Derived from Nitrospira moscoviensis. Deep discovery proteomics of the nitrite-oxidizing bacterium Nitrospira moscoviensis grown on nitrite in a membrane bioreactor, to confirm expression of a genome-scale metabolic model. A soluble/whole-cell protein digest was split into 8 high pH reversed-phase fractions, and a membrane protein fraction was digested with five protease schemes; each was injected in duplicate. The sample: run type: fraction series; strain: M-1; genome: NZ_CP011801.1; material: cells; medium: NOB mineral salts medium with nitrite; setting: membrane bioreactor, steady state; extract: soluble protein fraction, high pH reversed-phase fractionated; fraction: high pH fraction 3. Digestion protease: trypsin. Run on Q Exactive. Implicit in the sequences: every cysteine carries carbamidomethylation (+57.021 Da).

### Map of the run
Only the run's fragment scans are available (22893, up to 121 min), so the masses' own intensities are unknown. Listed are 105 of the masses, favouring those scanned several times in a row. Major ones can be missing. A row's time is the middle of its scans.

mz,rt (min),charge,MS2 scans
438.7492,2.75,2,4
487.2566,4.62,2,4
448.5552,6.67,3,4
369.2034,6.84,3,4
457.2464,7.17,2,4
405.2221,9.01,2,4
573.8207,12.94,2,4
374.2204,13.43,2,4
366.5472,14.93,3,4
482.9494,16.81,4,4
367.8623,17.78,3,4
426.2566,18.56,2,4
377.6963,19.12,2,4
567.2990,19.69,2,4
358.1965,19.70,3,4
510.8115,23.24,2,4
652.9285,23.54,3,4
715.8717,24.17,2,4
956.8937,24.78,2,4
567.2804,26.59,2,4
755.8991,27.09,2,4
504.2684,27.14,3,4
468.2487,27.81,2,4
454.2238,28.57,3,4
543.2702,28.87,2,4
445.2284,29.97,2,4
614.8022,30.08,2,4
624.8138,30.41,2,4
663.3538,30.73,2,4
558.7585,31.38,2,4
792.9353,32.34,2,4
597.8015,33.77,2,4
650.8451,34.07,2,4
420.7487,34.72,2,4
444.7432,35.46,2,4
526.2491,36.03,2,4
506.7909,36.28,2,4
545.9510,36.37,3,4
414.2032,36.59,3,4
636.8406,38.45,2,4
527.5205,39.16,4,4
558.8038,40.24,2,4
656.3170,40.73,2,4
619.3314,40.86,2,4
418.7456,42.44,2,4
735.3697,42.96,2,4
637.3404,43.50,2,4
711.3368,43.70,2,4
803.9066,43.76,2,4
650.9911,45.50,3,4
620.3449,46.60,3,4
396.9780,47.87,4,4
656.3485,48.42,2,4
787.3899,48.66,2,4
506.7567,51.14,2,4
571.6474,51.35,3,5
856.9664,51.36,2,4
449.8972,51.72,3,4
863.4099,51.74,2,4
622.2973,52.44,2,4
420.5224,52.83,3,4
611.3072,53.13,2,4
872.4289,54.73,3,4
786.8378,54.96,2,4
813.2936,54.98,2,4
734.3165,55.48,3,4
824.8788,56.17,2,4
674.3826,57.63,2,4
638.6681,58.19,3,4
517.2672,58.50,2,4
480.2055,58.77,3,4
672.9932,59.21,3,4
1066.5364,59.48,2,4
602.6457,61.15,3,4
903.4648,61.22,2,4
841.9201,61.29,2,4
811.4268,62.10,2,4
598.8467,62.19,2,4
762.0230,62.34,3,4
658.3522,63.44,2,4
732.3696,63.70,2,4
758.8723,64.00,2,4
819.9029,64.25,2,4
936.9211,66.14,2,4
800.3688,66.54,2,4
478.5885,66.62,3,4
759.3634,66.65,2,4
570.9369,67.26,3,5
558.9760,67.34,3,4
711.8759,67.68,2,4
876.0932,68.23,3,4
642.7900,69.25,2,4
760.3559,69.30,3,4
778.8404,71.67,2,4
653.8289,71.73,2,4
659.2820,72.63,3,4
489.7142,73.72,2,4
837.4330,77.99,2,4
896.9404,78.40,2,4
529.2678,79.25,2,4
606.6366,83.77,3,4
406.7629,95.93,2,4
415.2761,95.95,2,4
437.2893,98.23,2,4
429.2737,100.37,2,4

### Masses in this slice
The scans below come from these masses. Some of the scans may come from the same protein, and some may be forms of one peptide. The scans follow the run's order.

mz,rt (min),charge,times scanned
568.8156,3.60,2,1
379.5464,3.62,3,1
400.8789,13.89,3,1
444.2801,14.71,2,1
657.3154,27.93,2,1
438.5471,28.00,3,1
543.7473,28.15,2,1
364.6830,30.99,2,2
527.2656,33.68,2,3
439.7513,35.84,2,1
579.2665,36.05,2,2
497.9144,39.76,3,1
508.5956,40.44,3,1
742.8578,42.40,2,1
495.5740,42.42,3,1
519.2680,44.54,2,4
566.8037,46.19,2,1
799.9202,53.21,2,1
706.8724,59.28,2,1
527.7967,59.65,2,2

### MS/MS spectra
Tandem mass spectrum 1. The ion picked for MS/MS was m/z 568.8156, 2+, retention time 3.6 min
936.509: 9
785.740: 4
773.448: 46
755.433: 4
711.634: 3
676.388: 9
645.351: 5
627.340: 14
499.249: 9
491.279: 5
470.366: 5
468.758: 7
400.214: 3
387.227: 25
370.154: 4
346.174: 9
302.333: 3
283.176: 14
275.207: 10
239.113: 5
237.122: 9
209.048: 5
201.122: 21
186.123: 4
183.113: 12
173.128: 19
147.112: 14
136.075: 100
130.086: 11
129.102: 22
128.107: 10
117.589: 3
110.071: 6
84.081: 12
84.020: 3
Possible peptides:
1. VTYPGKSEKK, 0.99
Source protein: Rhamnogalacturonan lyase domain-containing protein (NITMOv2_3655, A0A0K2GHF5)
Peak identities: 84.081 is imm K-NH3, 129.102 is y1-H2O, 130.086 is y1-NH3, 136.075 is imm Y, 147.112 is y1, 173.128 is a2, 183.113 is b2-H2O, 186.123 is int GK, 201.122 is b2, 275.207 is y2, 283.176 is int PGK, 346.174 is b3-H2O, 387.227 is y7^2+, 468.758 is y8^2+, 491.279 is y4, 499.249 is int PGKSE, 627.340 is int PGKSEK, 755.433 is y7-H2O, 773.448 is y7, 936.509 is y8

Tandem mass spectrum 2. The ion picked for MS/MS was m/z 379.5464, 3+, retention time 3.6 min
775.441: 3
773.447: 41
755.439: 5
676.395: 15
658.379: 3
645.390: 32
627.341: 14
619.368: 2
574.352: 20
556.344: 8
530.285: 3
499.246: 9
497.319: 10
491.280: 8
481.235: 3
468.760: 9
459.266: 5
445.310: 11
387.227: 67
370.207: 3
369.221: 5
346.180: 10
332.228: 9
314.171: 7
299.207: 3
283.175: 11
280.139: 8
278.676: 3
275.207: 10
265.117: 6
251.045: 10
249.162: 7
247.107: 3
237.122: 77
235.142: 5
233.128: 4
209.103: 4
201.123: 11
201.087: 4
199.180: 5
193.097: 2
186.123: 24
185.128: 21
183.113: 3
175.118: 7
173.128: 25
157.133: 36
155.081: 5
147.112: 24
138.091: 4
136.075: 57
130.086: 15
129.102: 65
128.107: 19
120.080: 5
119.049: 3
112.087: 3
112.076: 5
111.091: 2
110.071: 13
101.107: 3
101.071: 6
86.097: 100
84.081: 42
Same neutral mass as scan 1, in a different charge state and at about the same time. Shared peaks include scan 1's b2, y1, y2, y4, y7, y7^2+ and y8^2+.
Possible peptides:
1. VTYPGKSEKK, 0.99
Source protein: Rhamnogalacturonan lyase domain-containing protein (NITMOv2_3655, A0A0K2GHF5)
Peak identities: 84.081 is imm K-NH3, 101.107 is imm K, 129.102 is y1-H2O, 130.086 is y1-NH3, 136.075 is imm Y, 147.112 is y1, 173.128 is a2, 183.113 is b2-H2O, 201.123 is b2, 275.207 is y2, 283.175 is int PGK, 370.207 is int PGKS, 387.227 is y7^2+, 468.760 is y8^2+, 491.280 is y4, 499.246 is int PGKSE, 619.368 is y5, 627.341 is int PGKSEK, 658.379 is y6-H2O, 676.395 is y6, 755.439 is y7-H2O, 773.447 is y7
Another precursor seems to contribute: LAELGKK [z=2] - 185.128 is b2, 314.171 is b3, 332.228 is y3, 445.310 is y4, 574.352 is y5, 645.390 is y6

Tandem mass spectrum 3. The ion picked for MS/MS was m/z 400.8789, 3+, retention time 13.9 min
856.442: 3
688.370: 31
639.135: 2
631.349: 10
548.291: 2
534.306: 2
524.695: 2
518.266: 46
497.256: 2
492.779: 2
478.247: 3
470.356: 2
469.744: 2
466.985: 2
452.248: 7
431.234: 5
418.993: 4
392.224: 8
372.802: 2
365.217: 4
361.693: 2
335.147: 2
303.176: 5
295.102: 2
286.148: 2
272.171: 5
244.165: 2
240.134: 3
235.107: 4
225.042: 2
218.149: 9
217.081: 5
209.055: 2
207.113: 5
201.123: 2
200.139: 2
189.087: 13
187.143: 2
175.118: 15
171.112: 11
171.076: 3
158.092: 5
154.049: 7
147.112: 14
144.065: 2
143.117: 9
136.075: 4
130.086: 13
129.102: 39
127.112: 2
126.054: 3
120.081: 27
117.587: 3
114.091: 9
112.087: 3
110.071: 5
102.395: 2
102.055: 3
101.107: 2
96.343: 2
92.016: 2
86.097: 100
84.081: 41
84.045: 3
Possible peptides:
1. SEKKEFSFAK, 0.99
Source protein: Rhamnogalacturonan lyase domain-containing protein (NITMOv2_3655, A0A0K2GHF5)
Peak identities: 84.045 is imm E-H2O, 84.081 is imm K-NH3, 101.107 is imm K, 102.055 is imm E, 120.081 is imm F, 129.102 is y1-H2O, 130.086 is y1-NH3, 147.112 is y1, 189.087 is a2, 200.139 is y2-H2O, 201.123 is y2-NH3, 217.081 is b2, 218.149 is y2, 365.217 is y3, 452.248 is y4, 492.779 is y8^2+, 548.291 is y9-H2O^2+

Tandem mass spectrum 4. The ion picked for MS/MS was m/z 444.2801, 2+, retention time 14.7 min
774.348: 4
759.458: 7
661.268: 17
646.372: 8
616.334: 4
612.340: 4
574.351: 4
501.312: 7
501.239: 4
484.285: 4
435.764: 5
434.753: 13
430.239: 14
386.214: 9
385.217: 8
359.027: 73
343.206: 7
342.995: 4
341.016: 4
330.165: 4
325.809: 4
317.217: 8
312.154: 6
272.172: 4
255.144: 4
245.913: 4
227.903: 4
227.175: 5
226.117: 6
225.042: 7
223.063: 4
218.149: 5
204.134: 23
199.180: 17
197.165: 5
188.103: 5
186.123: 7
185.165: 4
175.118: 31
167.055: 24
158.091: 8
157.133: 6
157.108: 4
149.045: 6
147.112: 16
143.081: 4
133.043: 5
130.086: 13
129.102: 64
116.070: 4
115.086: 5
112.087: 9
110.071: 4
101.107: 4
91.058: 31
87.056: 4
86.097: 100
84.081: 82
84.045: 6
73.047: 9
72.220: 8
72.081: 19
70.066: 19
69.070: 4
Possible peptides:
1. KLETVIGK, 0.99
Source protein: ParB-like N-terminal domain-containing protein (NITMOv2_0036, A0A0K2G6C6)
Peak identities: 72.081 is imm V, 84.045 is imm E-H2O, 84.081 is imm K-NH3, 86.097 is imm L/I, 101.107 is a1, 129.102 is y1-H2O, 130.086 is y1-NH3, 147.112 is y1, 186.123 is y2-H2O, 204.134 is y2, 312.154 is int ETV-H2O, 317.217 is y3, 330.165 is int ETV, 435.764 is precursor-NH3^2+, 646.372 is y6, 759.458 is y7
Another precursor seems to contribute: RLDVQVR [z=2] - 175.118 is y1, 385.217 is b3, 484.285 is b4, 501.312 is y4, 612.340 is b5, 616.334 is y5

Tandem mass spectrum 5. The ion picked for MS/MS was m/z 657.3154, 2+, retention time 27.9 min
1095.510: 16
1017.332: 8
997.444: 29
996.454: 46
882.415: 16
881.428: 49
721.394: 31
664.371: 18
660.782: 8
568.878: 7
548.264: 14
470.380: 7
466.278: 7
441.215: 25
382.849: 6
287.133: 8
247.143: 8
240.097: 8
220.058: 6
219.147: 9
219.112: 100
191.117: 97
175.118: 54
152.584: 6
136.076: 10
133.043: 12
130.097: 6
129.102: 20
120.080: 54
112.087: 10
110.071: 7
Possible peptides:
1. AFVDCGPTYKR, 0.99
Source protein: Large ribosomal subunit protein uL22 (rplV, A0A0K2G9U8)
Peak identities: 112.087 is imm R-NH3, 120.080 is imm F, 133.043 is imm C(cam), 136.076 is imm Y, 175.118 is y1, 191.117 is a2, 219.112 is b2, 219.147 is int FV-CO, 247.143 is int FV, 441.215 is y7^2+, 466.278 is y3, 548.264 is y9^2+, 664.371 is y5, 721.394 is y6, 881.428 is y7, 996.454 is y8, 1095.510 is y9

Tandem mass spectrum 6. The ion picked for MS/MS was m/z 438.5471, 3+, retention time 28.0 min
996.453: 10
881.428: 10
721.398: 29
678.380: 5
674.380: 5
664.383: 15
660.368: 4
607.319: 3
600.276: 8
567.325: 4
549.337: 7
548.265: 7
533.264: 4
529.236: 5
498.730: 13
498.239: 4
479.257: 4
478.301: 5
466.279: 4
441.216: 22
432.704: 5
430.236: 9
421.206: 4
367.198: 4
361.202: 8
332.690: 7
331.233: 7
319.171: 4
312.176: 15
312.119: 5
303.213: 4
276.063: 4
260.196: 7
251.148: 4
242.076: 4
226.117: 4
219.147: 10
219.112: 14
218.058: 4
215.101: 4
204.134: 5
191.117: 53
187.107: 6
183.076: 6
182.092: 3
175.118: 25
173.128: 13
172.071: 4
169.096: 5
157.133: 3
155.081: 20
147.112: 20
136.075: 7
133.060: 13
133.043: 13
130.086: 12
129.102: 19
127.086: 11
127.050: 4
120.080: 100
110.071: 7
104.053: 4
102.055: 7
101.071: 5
The same neutral mass as scan 5, at another charge and at about the same time. Recurring here: scan 5's b2, y1, y3, y6, y7, y7^2+, y8 and y9^2+.
Possible peptides:
1. AFVDCGPTYKR, 0.99
Source protein: Large ribosomal subunit protein uL22 (rplV, A0A0K2G9U8)
Peak identities: 120.080 is imm F, 127.086 is int GP-CO, 133.043 is imm C(cam), 136.075 is imm Y, 155.081 is int GP, 175.118 is y1, 187.107 is int VD-CO, 191.117 is a2, 215.101 is int VD, 218.058 is int CG, 219.112 is b2, 276.063 is int DC, 303.213 is y2, 332.690 is y5^2+, 361.202 is y6^2+, 432.704 is y7-NH3^2+, 441.216 is y7^2+, 466.279 is y3, 498.730 is y8^2+, 548.265 is y9^2+, 567.325 is y4, 721.398 is y6, 881.428 is y7, 996.453 is y8

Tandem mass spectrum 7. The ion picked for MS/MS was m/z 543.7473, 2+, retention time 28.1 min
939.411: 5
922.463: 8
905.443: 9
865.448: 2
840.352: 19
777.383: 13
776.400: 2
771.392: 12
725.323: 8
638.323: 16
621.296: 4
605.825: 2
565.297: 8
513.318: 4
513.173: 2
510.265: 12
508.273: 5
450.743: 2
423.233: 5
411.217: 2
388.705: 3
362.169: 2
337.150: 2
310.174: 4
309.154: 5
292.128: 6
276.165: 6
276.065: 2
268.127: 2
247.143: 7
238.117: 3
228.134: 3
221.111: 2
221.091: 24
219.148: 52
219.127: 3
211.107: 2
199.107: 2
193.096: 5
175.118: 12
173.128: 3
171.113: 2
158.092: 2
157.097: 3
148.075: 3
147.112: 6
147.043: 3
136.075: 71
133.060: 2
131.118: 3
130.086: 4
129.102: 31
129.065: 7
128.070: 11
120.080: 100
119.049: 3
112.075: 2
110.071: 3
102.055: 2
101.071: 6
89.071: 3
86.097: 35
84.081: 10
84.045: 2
Possible peptides:
1. FVDCGPTYK, 0.99
Source protein: Large ribosomal subunit protein uL22 (rplV, A0A0K2G9U8)
Peak identities: 84.081 is imm K-NH3, 120.080 is imm F, 129.102 is y1-H2O, 130.086 is y1-NH3, 136.075 is imm Y, 147.112 is y1, 171.113 is int PT-CO, 199.107 is int PT, 219.148 is a2, 247.143 is b2, 276.065 is int DC, 310.174 is y2, 362.169 is b3, 411.217 is y3, 508.273 is y4, 565.297 is y5, 725.323 is y6, 840.352 is y7, 939.411 is y8

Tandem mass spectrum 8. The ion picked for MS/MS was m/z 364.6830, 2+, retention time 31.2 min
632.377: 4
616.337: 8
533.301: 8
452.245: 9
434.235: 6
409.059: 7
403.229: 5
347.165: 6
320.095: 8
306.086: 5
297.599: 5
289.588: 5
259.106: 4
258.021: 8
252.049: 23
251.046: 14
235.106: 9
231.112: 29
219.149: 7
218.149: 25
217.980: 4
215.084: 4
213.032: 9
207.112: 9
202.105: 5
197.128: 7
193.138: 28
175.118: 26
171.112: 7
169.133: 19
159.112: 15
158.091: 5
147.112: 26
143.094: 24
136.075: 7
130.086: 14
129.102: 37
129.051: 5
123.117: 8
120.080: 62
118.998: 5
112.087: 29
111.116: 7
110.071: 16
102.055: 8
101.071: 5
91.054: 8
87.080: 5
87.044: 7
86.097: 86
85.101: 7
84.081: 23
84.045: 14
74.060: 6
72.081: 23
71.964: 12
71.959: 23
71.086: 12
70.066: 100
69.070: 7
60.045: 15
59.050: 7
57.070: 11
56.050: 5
Possible peptides: unknown

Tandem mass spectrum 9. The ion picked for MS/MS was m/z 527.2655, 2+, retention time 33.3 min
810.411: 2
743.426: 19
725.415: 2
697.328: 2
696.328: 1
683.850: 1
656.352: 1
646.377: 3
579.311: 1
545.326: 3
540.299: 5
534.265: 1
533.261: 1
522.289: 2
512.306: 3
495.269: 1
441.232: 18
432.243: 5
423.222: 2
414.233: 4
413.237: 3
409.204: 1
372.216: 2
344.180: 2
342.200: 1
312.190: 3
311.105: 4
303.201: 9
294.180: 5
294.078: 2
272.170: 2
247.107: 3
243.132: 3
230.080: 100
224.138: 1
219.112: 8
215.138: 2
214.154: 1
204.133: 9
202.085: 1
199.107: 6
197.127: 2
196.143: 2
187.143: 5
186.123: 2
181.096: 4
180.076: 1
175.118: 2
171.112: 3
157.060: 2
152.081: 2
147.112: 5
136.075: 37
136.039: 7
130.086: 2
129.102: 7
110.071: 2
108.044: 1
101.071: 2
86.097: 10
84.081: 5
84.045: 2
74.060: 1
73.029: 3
Possible peptides:
1. YM(+15.99)PTIEVGK, 0.99
Source protein: Rhamnogalacturonan lyase domain-containing protein (NITMOv2_3655, A0A0K2GHF5)
Peak identities: 74.060 is imm T, 84.045 is imm E-H2O, 84.081 is imm K-NH3, 86.097 is imm L/I, 129.102 is y1-H2O, 130.086 is y1-NH3, 136.075 is imm Y, 147.112 is y1, 186.123 is y2-H2O, 204.133 is y2, 247.107 is b2-CH4SO, 294.180 is int PTI-H2O, 303.201 is y3, 311.105 is b2, 312.190 is int PTI, 342.200 is int IEV, 344.180 is int TIE, 372.216 is y7^2+, 414.233 is y4-H2O, 432.243 is y4, 441.232 is int PTIE, 495.269 is precursor-CH4SO^2+, 540.299 is int PTIEV, 545.326 is y5, 646.377 is y6, 725.415 is y7-H2O, 743.426 is y7

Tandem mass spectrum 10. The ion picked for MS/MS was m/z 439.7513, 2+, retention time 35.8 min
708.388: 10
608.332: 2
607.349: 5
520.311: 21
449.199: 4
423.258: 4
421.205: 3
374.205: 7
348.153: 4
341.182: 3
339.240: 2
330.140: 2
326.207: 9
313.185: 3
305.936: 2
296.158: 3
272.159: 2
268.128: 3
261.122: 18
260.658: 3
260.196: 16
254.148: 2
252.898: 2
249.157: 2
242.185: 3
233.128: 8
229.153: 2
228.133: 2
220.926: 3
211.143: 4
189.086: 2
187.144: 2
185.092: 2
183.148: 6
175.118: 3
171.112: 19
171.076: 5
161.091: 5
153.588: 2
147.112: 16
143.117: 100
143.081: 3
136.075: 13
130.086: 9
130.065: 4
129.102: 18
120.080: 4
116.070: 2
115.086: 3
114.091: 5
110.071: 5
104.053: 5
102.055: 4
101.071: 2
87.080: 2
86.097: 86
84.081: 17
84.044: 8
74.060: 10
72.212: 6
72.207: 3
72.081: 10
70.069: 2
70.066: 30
Possible peptides:
1. GLTSPYLK, 0.99
Source protein: ParB-like N-terminal domain-containing protein (NITMOv2_0036, A0A0K2G6C6)
Peak identities: 70.066 is imm P, 74.060 is imm T, 84.081 is imm K-NH3, 86.097 is imm L/I, 129.102 is y1-H2O, 130.086 is y1-NH3, 136.075 is imm Y, 143.117 is a2, 147.112 is y1, 161.091 is int TS-CO, 171.076 is int TS-H2O, 171.112 is b2, 185.092 is int SP, 189.086 is int TS, 233.128 is int PY-CO, 242.185 is y2-H2O, 254.148 is b3-H2O, 260.196 is y2, 260.658 is y4^2+, 261.122 is int PY, 272.159 is b3, 341.182 is b4-H2O, 348.153 is int SPY, 374.205 is int PYL, 423.258 is y3, 449.199 is int TSPY, 520.311 is y4, 708.388 is y6

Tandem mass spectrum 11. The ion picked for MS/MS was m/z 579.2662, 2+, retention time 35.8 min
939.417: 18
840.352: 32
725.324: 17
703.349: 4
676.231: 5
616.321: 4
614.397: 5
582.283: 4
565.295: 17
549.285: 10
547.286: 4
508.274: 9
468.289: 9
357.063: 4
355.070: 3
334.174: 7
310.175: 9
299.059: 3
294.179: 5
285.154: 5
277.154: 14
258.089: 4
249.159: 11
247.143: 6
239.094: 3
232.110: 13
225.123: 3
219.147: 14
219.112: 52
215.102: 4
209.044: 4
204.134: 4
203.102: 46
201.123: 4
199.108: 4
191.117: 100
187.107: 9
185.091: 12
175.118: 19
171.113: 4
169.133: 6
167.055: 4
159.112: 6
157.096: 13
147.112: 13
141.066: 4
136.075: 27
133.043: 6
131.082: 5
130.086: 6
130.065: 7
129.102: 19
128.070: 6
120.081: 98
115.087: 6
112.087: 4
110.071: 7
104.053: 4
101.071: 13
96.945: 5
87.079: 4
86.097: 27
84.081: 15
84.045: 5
Compared with scan 7, this peptide measures about 71.04 Da heavier. The peaks in common include that scan's y1, y2, y4, y5, y6, y7 and y8.
Possible peptides:
1. AFVDCGPTYK, 0.99
Source protein: Large ribosomal subunit protein uL22 (rplV, A0A0K2G9U8)
Peak identities: 84.081 is imm K-NH3, 120.081 is imm F, 129.102 is y1-H2O, 130.086 is y1-NH3, 133.043 is imm C(cam), 136.075 is imm Y, 147.112 is y1, 171.113 is int PT-CO, 187.107 is int VD-CO, 191.117 is a2, 199.108 is int PT, 215.102 is int VD, 219.112 is b2, 219.147 is int FV-CO, 247.143 is int FV, 310.175 is y2, 508.274 is y4, 547.286 is y5-H2O, 565.295 is y5, 725.324 is y6, 840.352 is y7, 939.417 is y8

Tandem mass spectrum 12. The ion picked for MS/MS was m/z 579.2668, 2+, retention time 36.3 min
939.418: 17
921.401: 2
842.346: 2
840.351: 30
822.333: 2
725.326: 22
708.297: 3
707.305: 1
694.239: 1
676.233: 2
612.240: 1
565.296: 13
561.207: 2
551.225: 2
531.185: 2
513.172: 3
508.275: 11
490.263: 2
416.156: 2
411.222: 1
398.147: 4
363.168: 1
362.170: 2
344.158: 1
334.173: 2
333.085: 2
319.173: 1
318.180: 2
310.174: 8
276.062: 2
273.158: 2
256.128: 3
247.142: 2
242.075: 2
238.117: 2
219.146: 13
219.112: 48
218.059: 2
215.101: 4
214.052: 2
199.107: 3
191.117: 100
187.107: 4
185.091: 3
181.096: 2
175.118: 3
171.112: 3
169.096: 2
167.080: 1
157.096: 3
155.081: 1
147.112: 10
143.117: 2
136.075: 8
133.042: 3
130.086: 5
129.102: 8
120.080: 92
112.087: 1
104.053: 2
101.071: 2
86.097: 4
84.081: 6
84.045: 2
The same precursor as scan 11 and at about the same time. The peaks in common include that scan's b2, y1, y2, y4, y5, y6, y7 and y8.
Possible peptides:
1. AFVDCGPTYK, 0.99
Source protein: Large ribosomal subunit protein uL22 (rplV, A0A0K2G9U8)
Peak identities: 84.081 is imm K-NH3, 120.080 is imm F, 129.102 is y1-H2O, 130.086 is y1-NH3, 133.042 is imm C(cam), 136.075 is imm Y, 147.112 is y1, 155.081 is int GP, 171.112 is int PT-CO, 181.096 is int PT-H2O, 187.107 is int VD-CO, 191.117 is a2, 199.107 is int PT, 215.101 is int VD, 218.059 is int CG, 219.112 is b2, 219.146 is int FV-CO, 238.117 is int GPT-H2O, 247.142 is int FV, 256.128 is int GPT, 276.062 is int DC, 310.174 is y2, 318.180 is b3, 333.085 is int DCG, 362.170 is int FVD, 363.168 is y6^2+, 411.222 is y3, 416.156 is int CGPT, 490.263 is y4-H2O, 508.275 is y4, 565.296 is y5, 708.297 is y6-NH3, 725.326 is y6, 840.351 is y7, 921.401 is y8-H2O, 939.418 is y8

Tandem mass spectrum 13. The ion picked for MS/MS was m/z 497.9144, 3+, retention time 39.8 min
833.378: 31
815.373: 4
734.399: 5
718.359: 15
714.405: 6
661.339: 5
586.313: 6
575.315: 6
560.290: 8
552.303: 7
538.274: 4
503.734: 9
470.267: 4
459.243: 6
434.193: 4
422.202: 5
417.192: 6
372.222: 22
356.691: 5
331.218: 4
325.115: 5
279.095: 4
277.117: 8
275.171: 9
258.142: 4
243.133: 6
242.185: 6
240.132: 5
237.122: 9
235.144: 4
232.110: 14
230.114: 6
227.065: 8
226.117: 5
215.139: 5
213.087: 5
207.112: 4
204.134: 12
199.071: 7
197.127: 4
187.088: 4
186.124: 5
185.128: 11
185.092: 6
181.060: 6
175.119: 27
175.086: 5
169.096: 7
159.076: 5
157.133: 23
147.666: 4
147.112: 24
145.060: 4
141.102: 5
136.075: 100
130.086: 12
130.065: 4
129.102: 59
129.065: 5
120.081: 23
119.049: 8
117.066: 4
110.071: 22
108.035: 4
Possible peptides:
1. EDGSFEIKDVPAGK, 0.99
Source protein: Rhamnogalacturonan lyase domain-containing protein (NITMOv2_3655, A0A0K2GHF5)
Peak identities: 120.081 is imm F, 129.102 is y1-H2O, 130.086 is y1-NH3, 147.112 is y1, 186.124 is y2-H2O, 204.134 is y2, 226.117 is int PAG, 227.065 is b2-H2O, 258.142 is y3-NH3, 275.171 is y3, 372.222 is y4, 470.267 is y9-NH3^2+, 552.303 is y10^2+, 586.313 is y6, 714.405 is y7

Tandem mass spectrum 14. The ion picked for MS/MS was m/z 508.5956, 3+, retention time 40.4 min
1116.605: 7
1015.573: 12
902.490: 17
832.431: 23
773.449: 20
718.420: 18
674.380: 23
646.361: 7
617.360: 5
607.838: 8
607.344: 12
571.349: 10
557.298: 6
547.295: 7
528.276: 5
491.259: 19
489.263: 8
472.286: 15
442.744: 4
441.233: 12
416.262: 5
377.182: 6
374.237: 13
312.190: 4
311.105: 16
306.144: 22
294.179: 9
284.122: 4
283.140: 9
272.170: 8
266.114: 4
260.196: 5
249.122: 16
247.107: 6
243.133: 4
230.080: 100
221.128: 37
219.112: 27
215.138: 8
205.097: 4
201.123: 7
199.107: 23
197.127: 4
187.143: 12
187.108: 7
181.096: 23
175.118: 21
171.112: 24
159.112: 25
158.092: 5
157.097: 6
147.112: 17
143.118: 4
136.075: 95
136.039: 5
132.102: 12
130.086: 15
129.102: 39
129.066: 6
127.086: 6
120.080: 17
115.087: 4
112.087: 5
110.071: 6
Against scan 9, the neutral mass is about 470.25 Da heavier. Shared peaks include scan 9's b2 and y1. Shifted by that mass, divided by the ion's charge: scan 9's y2 to 674.380 (y7 here), y3 to 773.449 (y8 here), y4 to 902.490 (y9 here), y5 to 1015.573 (y10 here), y7^2+ to 607.344 (y12^2+ here).
Possible peptides:
1. YM(+15.99)PTIEVGKDGGLK, 0.99
Source protein: Rhamnogalacturonan lyase domain-containing protein (NITMOv2_3655, A0A0K2GHF5)
Peak identities: 129.102 is y1-H2O, 130.086 is y1-NH3, 136.075 is imm Y, 147.112 is y1, 159.112 is y3^2+, 247.107 is b2-CH4SO, 260.196 is y2, 294.179 is int PTI-H2O, 311.105 is b2, 312.190 is int PTI, 374.237 is y4, 441.233 is int PTIE, 442.744 is y9-H2O^2+, 489.263 is y5, 607.344 is y12^2+, 617.360 is y6, 674.380 is y7, 773.449 is y8, 902.490 is y9, 1015.573 is y10

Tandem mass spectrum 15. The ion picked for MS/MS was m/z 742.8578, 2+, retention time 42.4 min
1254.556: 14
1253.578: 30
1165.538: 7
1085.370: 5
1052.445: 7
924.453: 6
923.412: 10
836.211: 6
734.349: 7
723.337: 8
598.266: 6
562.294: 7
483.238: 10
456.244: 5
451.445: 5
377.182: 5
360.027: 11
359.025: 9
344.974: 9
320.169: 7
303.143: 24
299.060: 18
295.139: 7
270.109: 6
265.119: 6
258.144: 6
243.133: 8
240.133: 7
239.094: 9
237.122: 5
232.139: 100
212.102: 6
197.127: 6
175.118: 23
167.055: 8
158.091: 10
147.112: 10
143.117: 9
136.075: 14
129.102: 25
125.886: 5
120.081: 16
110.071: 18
Possible peptides:
1. YRLEAEGATFDGR, 0.99
Source protein: Adenosyl-chloride synthase (NITMOv2_3319, A0A0K2GGF8)
Peak identities: 120.081 is imm F, 136.075 is imm Y, 158.091 is y1-NH3, 175.118 is y1, 232.139 is y2, 243.133 is int LE, 303.143 is b2-NH3, 320.169 is b2, 377.182 is int GATF, 562.294 is b4, 723.337 is y7, 734.349 is precursor-NH3^2+, 923.412 is y9, 1052.445 is y10, 1165.538 is y11, 1253.578 is b11

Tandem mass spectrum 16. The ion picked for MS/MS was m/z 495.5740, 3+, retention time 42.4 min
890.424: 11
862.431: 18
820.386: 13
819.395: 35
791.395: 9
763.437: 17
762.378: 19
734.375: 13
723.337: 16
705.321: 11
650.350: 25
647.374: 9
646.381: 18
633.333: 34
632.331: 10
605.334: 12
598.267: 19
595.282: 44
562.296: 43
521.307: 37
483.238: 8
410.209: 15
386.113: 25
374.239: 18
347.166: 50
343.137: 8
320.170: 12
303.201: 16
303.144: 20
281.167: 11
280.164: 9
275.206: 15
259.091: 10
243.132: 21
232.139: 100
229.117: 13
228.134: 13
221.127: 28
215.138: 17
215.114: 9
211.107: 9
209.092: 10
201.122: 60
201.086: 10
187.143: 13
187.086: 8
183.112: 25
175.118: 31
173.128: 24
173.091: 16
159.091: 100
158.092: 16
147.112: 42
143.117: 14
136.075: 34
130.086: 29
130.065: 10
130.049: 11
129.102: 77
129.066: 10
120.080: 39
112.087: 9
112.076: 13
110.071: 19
The same neutral mass as scan 15, at another charge and at about the same time. Recurring here: scan 15's b2, b4, y1, y2 and y7.
Possible peptides:
1. YRLEAEGATFDGR, 0.99
Source protein: Adenosyl-chloride synthase (NITMOv2_3319, A0A0K2GGF8)
Peak identities: 112.087 is imm R-NH3, 120.080 is imm F, 136.075 is imm Y, 158.092 is y1-NH3, 175.118 is y1, 215.114 is y2-NH3, 232.139 is y2, 303.144 is b2-NH3, 320.170 is b2, 347.166 is y3, 562.296 is b4, 595.282 is y5, 605.334 is a5, 633.333 is b5, 723.337 is y7, 734.375 is a6, 762.378 is b6, 819.395 is b7, 890.424 is b8

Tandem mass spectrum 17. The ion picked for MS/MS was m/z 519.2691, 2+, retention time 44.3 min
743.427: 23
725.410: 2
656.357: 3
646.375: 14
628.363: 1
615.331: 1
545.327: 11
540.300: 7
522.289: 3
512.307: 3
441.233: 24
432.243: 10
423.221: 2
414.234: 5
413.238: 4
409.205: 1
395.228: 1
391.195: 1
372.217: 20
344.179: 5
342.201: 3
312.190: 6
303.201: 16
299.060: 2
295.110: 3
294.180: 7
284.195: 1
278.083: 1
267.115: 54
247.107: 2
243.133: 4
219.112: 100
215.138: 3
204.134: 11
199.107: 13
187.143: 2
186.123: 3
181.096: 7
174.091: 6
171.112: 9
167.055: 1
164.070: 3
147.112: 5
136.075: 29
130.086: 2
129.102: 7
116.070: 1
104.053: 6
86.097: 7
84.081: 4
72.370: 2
Compared with scan 9, the neutral mass is about 15.99 Da lighter. Recurring here: that scan's y1, y2, y3, y4, y5, y6, y7 and y7^2+. Shifted by that mass: that scan's b2 to 295.110.
Possible peptides:
1. YMPTIEVGK, 0.99
Source protein: Rhamnogalacturonan lyase domain-containing protein (NITMOv2_3655, A0A0K2GHF5)
Peak identities: 84.081 is imm K-NH3, 86.097 is imm L/I, 104.053 is imm M, 129.102 is y1-H2O, 130.086 is y1-NH3, 136.075 is imm Y, 147.112 is y1, 171.112 is int PT-CO, 181.096 is int PT-H2O, 186.123 is y2-H2O, 187.143 is int TI-CO, 199.107 is int PT, 204.134 is y2, 215.138 is int TI, 243.133 is int IE, 267.115 is a2, 294.180 is int PTI-H2O, 295.110 is b2, 303.201 is y3, 312.190 is int PTI, 342.201 is int IEV, 344.179 is int TIE, 372.217 is y7^2+, 414.234 is y4-H2O, 432.243 is y4, 441.233 is int PTIE, 540.300 is int PTIEV, 545.327 is y5, 628.363 is y6-H2O, 646.375 is y6, 725.410 is y7-H2O, 743.427 is y7

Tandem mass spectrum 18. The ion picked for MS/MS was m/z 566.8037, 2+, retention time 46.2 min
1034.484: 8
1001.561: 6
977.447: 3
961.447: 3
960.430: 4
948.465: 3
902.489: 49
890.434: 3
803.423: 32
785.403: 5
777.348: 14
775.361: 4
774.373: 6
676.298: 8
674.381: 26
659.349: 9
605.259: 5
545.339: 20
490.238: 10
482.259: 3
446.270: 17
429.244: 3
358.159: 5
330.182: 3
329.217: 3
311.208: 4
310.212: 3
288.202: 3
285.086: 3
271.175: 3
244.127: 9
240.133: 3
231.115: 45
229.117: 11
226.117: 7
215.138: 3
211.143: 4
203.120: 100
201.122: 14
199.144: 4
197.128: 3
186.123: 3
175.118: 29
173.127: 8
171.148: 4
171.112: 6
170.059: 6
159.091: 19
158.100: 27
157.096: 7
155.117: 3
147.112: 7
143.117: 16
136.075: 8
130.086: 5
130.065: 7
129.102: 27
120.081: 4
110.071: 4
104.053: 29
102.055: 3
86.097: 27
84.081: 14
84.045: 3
Possible peptides:
1. MVVEEVGTLR, 0.99
Source protein: Glutamyl-tRNA reductase (hemA, A0A0K2GC53)
Peak identities: 84.045 is imm E-H2O, 86.097 is imm L/I, 102.055 is imm E, 104.053 is imm M, 129.102 is int VG-CO, 157.096 is int VG, 171.148 is int VV-CO, 175.118 is y1, 197.128 is int TL-H2O, 199.144 is int VV, 201.122 is int VE-CO, 203.120 is a2, 215.138 is int TL, 229.117 is int VE, 231.115 is b2, 271.175 is y2-NH3, 288.202 is y2, 330.182 is b3, 358.159 is int VEE, 429.244 is y4-NH3, 446.270 is y4, 545.339 is y5, 674.381 is y6, 803.423 is y7, 902.489 is y8, 1001.561 is y9

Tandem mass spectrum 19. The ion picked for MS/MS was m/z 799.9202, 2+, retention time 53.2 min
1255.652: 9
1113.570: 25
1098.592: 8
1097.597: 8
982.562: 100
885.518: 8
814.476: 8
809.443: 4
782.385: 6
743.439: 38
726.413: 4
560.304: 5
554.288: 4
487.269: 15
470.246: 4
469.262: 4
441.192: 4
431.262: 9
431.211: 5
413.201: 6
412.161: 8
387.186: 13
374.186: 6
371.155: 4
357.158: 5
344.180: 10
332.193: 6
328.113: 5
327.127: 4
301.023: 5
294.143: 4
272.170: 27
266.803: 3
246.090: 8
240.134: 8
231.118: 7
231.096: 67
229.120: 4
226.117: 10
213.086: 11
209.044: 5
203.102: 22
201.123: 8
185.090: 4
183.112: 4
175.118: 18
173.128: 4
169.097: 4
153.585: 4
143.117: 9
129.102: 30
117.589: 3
Possible peptides:
1. TEISADPAAPLTGTVR, 0.99
Source protein: Putative site-specific recombinase transmembrane protein (NITMOv2_1330, A0A0K2G9Y1)
Peak identities: 169.097 is int PA, 173.128 is int IS-CO, 175.118 is y1, 183.112 is int IS-H2O, 201.123 is int IS, 203.102 is a2, 213.086 is b2-H2O, 231.096 is b2, 240.134 is int PAA, 344.180 is b3, 371.155 is int SADP, 387.186 is int ISAD, 413.201 is b4-H2O, 431.211 is b4, 726.413 is y7-NH3, 743.439 is y7, 814.476 is y8, 885.518 is y9, 982.562 is y10, 1097.597 is y11, 1098.592 is y11 isotope, 1255.652 is y13
Another precursor seems to contribute: MNKLPDDIIEVGQK [z=2] - 246.090 is b2, 332.193 is y3, 374.186 is b3, 431.262 is y4, 487.269 is b4, 560.304 is y5, 1113.570 is y10

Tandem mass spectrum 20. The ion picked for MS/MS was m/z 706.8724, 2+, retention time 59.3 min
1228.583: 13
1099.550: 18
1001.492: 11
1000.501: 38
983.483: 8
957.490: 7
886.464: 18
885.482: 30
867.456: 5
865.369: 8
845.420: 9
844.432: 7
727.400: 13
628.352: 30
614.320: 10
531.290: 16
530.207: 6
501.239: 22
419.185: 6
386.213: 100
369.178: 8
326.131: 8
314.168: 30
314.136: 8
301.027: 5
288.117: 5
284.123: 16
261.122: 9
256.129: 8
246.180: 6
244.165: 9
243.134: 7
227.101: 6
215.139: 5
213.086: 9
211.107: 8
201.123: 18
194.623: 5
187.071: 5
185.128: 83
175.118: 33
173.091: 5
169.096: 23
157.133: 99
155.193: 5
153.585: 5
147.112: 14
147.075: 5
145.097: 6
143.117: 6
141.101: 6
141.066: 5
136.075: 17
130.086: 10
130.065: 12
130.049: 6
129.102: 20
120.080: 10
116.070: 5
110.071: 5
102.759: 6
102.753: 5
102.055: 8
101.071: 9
Possible peptides:
1. AIEVDGTLIDGPGR, 0.99
Source protein: Putative 3-methyladenine DNA glycosylase (NITMOv2_0567, A0A0K2G7S1)
Peak identities: 102.055 is imm E, 157.133 is a2, 175.118 is y1, 185.128 is b2, 215.139 is int TL, 243.134 is int IE, 314.168 is b3, 386.213 is y4, 501.239 is y5, 614.320 is y6, 727.400 is y7, 867.456 is y9-H2O, 885.482 is y9, 983.483 is y10-NH3, 1000.501 is y10

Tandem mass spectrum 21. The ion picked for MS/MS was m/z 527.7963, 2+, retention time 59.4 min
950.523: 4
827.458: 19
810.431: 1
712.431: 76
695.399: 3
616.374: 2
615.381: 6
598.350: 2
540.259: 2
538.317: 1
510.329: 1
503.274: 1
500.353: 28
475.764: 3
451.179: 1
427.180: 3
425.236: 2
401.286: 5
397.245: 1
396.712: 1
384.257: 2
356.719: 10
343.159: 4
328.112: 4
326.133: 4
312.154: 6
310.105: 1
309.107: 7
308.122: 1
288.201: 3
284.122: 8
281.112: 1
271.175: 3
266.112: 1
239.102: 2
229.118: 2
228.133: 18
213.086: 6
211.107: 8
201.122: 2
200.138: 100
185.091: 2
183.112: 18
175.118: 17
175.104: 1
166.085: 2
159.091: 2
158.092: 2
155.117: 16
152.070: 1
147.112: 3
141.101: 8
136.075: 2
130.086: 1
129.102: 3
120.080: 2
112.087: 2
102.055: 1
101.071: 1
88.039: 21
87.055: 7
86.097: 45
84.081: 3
Possible peptides:
1. NIDPDVLLR, 0.99
Source protein: Transcriptional regulatory protein DevR (DosR) (devR, A0A0K2GH63)
Peak identities: 86.097 is imm L/I, 87.055 is a1, 88.039 is imm D, 112.087 is imm R-NH3, 158.092 is y1-NH3, 175.118 is y1, 185.091 is int DP-CO, 200.138 is a2, 201.122 is int ID-CO, 211.107 is b2-NH3, 213.086 is int DP, 228.133 is b2, 229.118 is int ID, 271.175 is y2-NH3, 288.201 is y2, 312.154 is int PDV, 326.133 is b3-NH3, 328.112 is int DPD, 343.159 is b3, 356.719 is y6^2+, 384.257 is y3-NH3, 401.286 is y3, 425.236 is int PDVL, 427.180 is int DPDV, 500.353 is y4, 538.317 is int PDVLL, 598.350 is y5-NH3, 615.381 is y5, 695.399 is y6-NH3, 712.431 is y6, 810.431 is y7-NH3, 827.458 is y7

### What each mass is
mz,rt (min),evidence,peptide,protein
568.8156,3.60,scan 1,VTYPGKSEKK,Rhamnogalacturonan lyase domain-containing protein (A0A0K2GHF5)
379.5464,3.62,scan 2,VTYPGKSEKK,Rhamnogalacturonan lyase domain-containing protein (A0A0K2GHF5)
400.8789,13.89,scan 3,SEKKEFSFAK,Rhamnogalacturonan lyase domain-containing protein (A0A0K2GHF5)
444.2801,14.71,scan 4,KLETVIGK,ParB-like N-terminal domain-containing protein (A0A0K2G6C6)
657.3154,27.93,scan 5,AFVDCGPTYKR,rplV
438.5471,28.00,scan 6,AFVDCGPTYKR,rplV
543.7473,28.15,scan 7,FVDCGPTYK,rplV
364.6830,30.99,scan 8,no label,-
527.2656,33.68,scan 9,YM(+15.99)PTIEVGK,Rhamnogalacturonan lyase domain-containing protein (A0A0K2GHF5)
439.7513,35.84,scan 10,GLTSPYLK,ParB-like N-terminal domain-containing protein (A0A0K2G6C6)
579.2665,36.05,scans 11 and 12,AFVDCGPTYK,rplV
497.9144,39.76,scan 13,EDGSFEIKDVPAGK,Rhamnogalacturonan lyase domain-containing protein (A0A0K2GHF5)
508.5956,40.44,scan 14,YM(+15.99)PTIEVGKDGGLK,Rhamnogalacturonan lyase domain-containing protein (A0A0K2GHF5)
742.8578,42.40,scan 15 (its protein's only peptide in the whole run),YRLEAEGATFDGR,Adenosyl-chloride synthase (A0A0K2GGF8) (rests on one peptide)
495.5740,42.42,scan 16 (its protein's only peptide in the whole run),YRLEAEGATFDGR,Adenosyl-chloride synthase (A0A0K2GGF8) (rests on one peptide)
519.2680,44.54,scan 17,YMPTIEVGK,Rhamnogalacturonan lyase domain-containing protein (A0A0K2GHF5)
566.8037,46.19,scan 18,MVVEEVGTLR,hemA
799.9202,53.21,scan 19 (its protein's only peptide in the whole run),TEISADPAAPLTGTVR,Putative site-specific recombinase transmembrane protein (A0A0K2G9Y1) (rests on one peptide)
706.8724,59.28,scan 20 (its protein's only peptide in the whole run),AIEVDGTLIDGPGR,Putative 3-methyladenine DNA glycosylase (A0A0K2G7S1) (rests on one peptide)
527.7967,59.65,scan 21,NIDPDVLLR,devR

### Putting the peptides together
- Scans 1, 2, 3, 9, 13, 14 and 17: 5 peptides of Rhamnogalacturonan lyase domain-containing protein (NITMOv2_3655, A0A0K2GHF5). These scans cover residues 34-49, 71-84 and 217-230 of its 265 residues.
- Scans 4 and 10: 2 peptides of ParB-like N-terminal domain-containing protein (NITMOv2_0036, A0A0K2G6C6). These scans cover residues 93-100 and 266-273 of its 330 residues.
- Scans 5, 6, 7, 11 and 12: 3 peptides of Large ribosomal subunit protein uL22 (rplV, A0A0K2G9U8). These scans cover residues 75-85 of its 118 residues.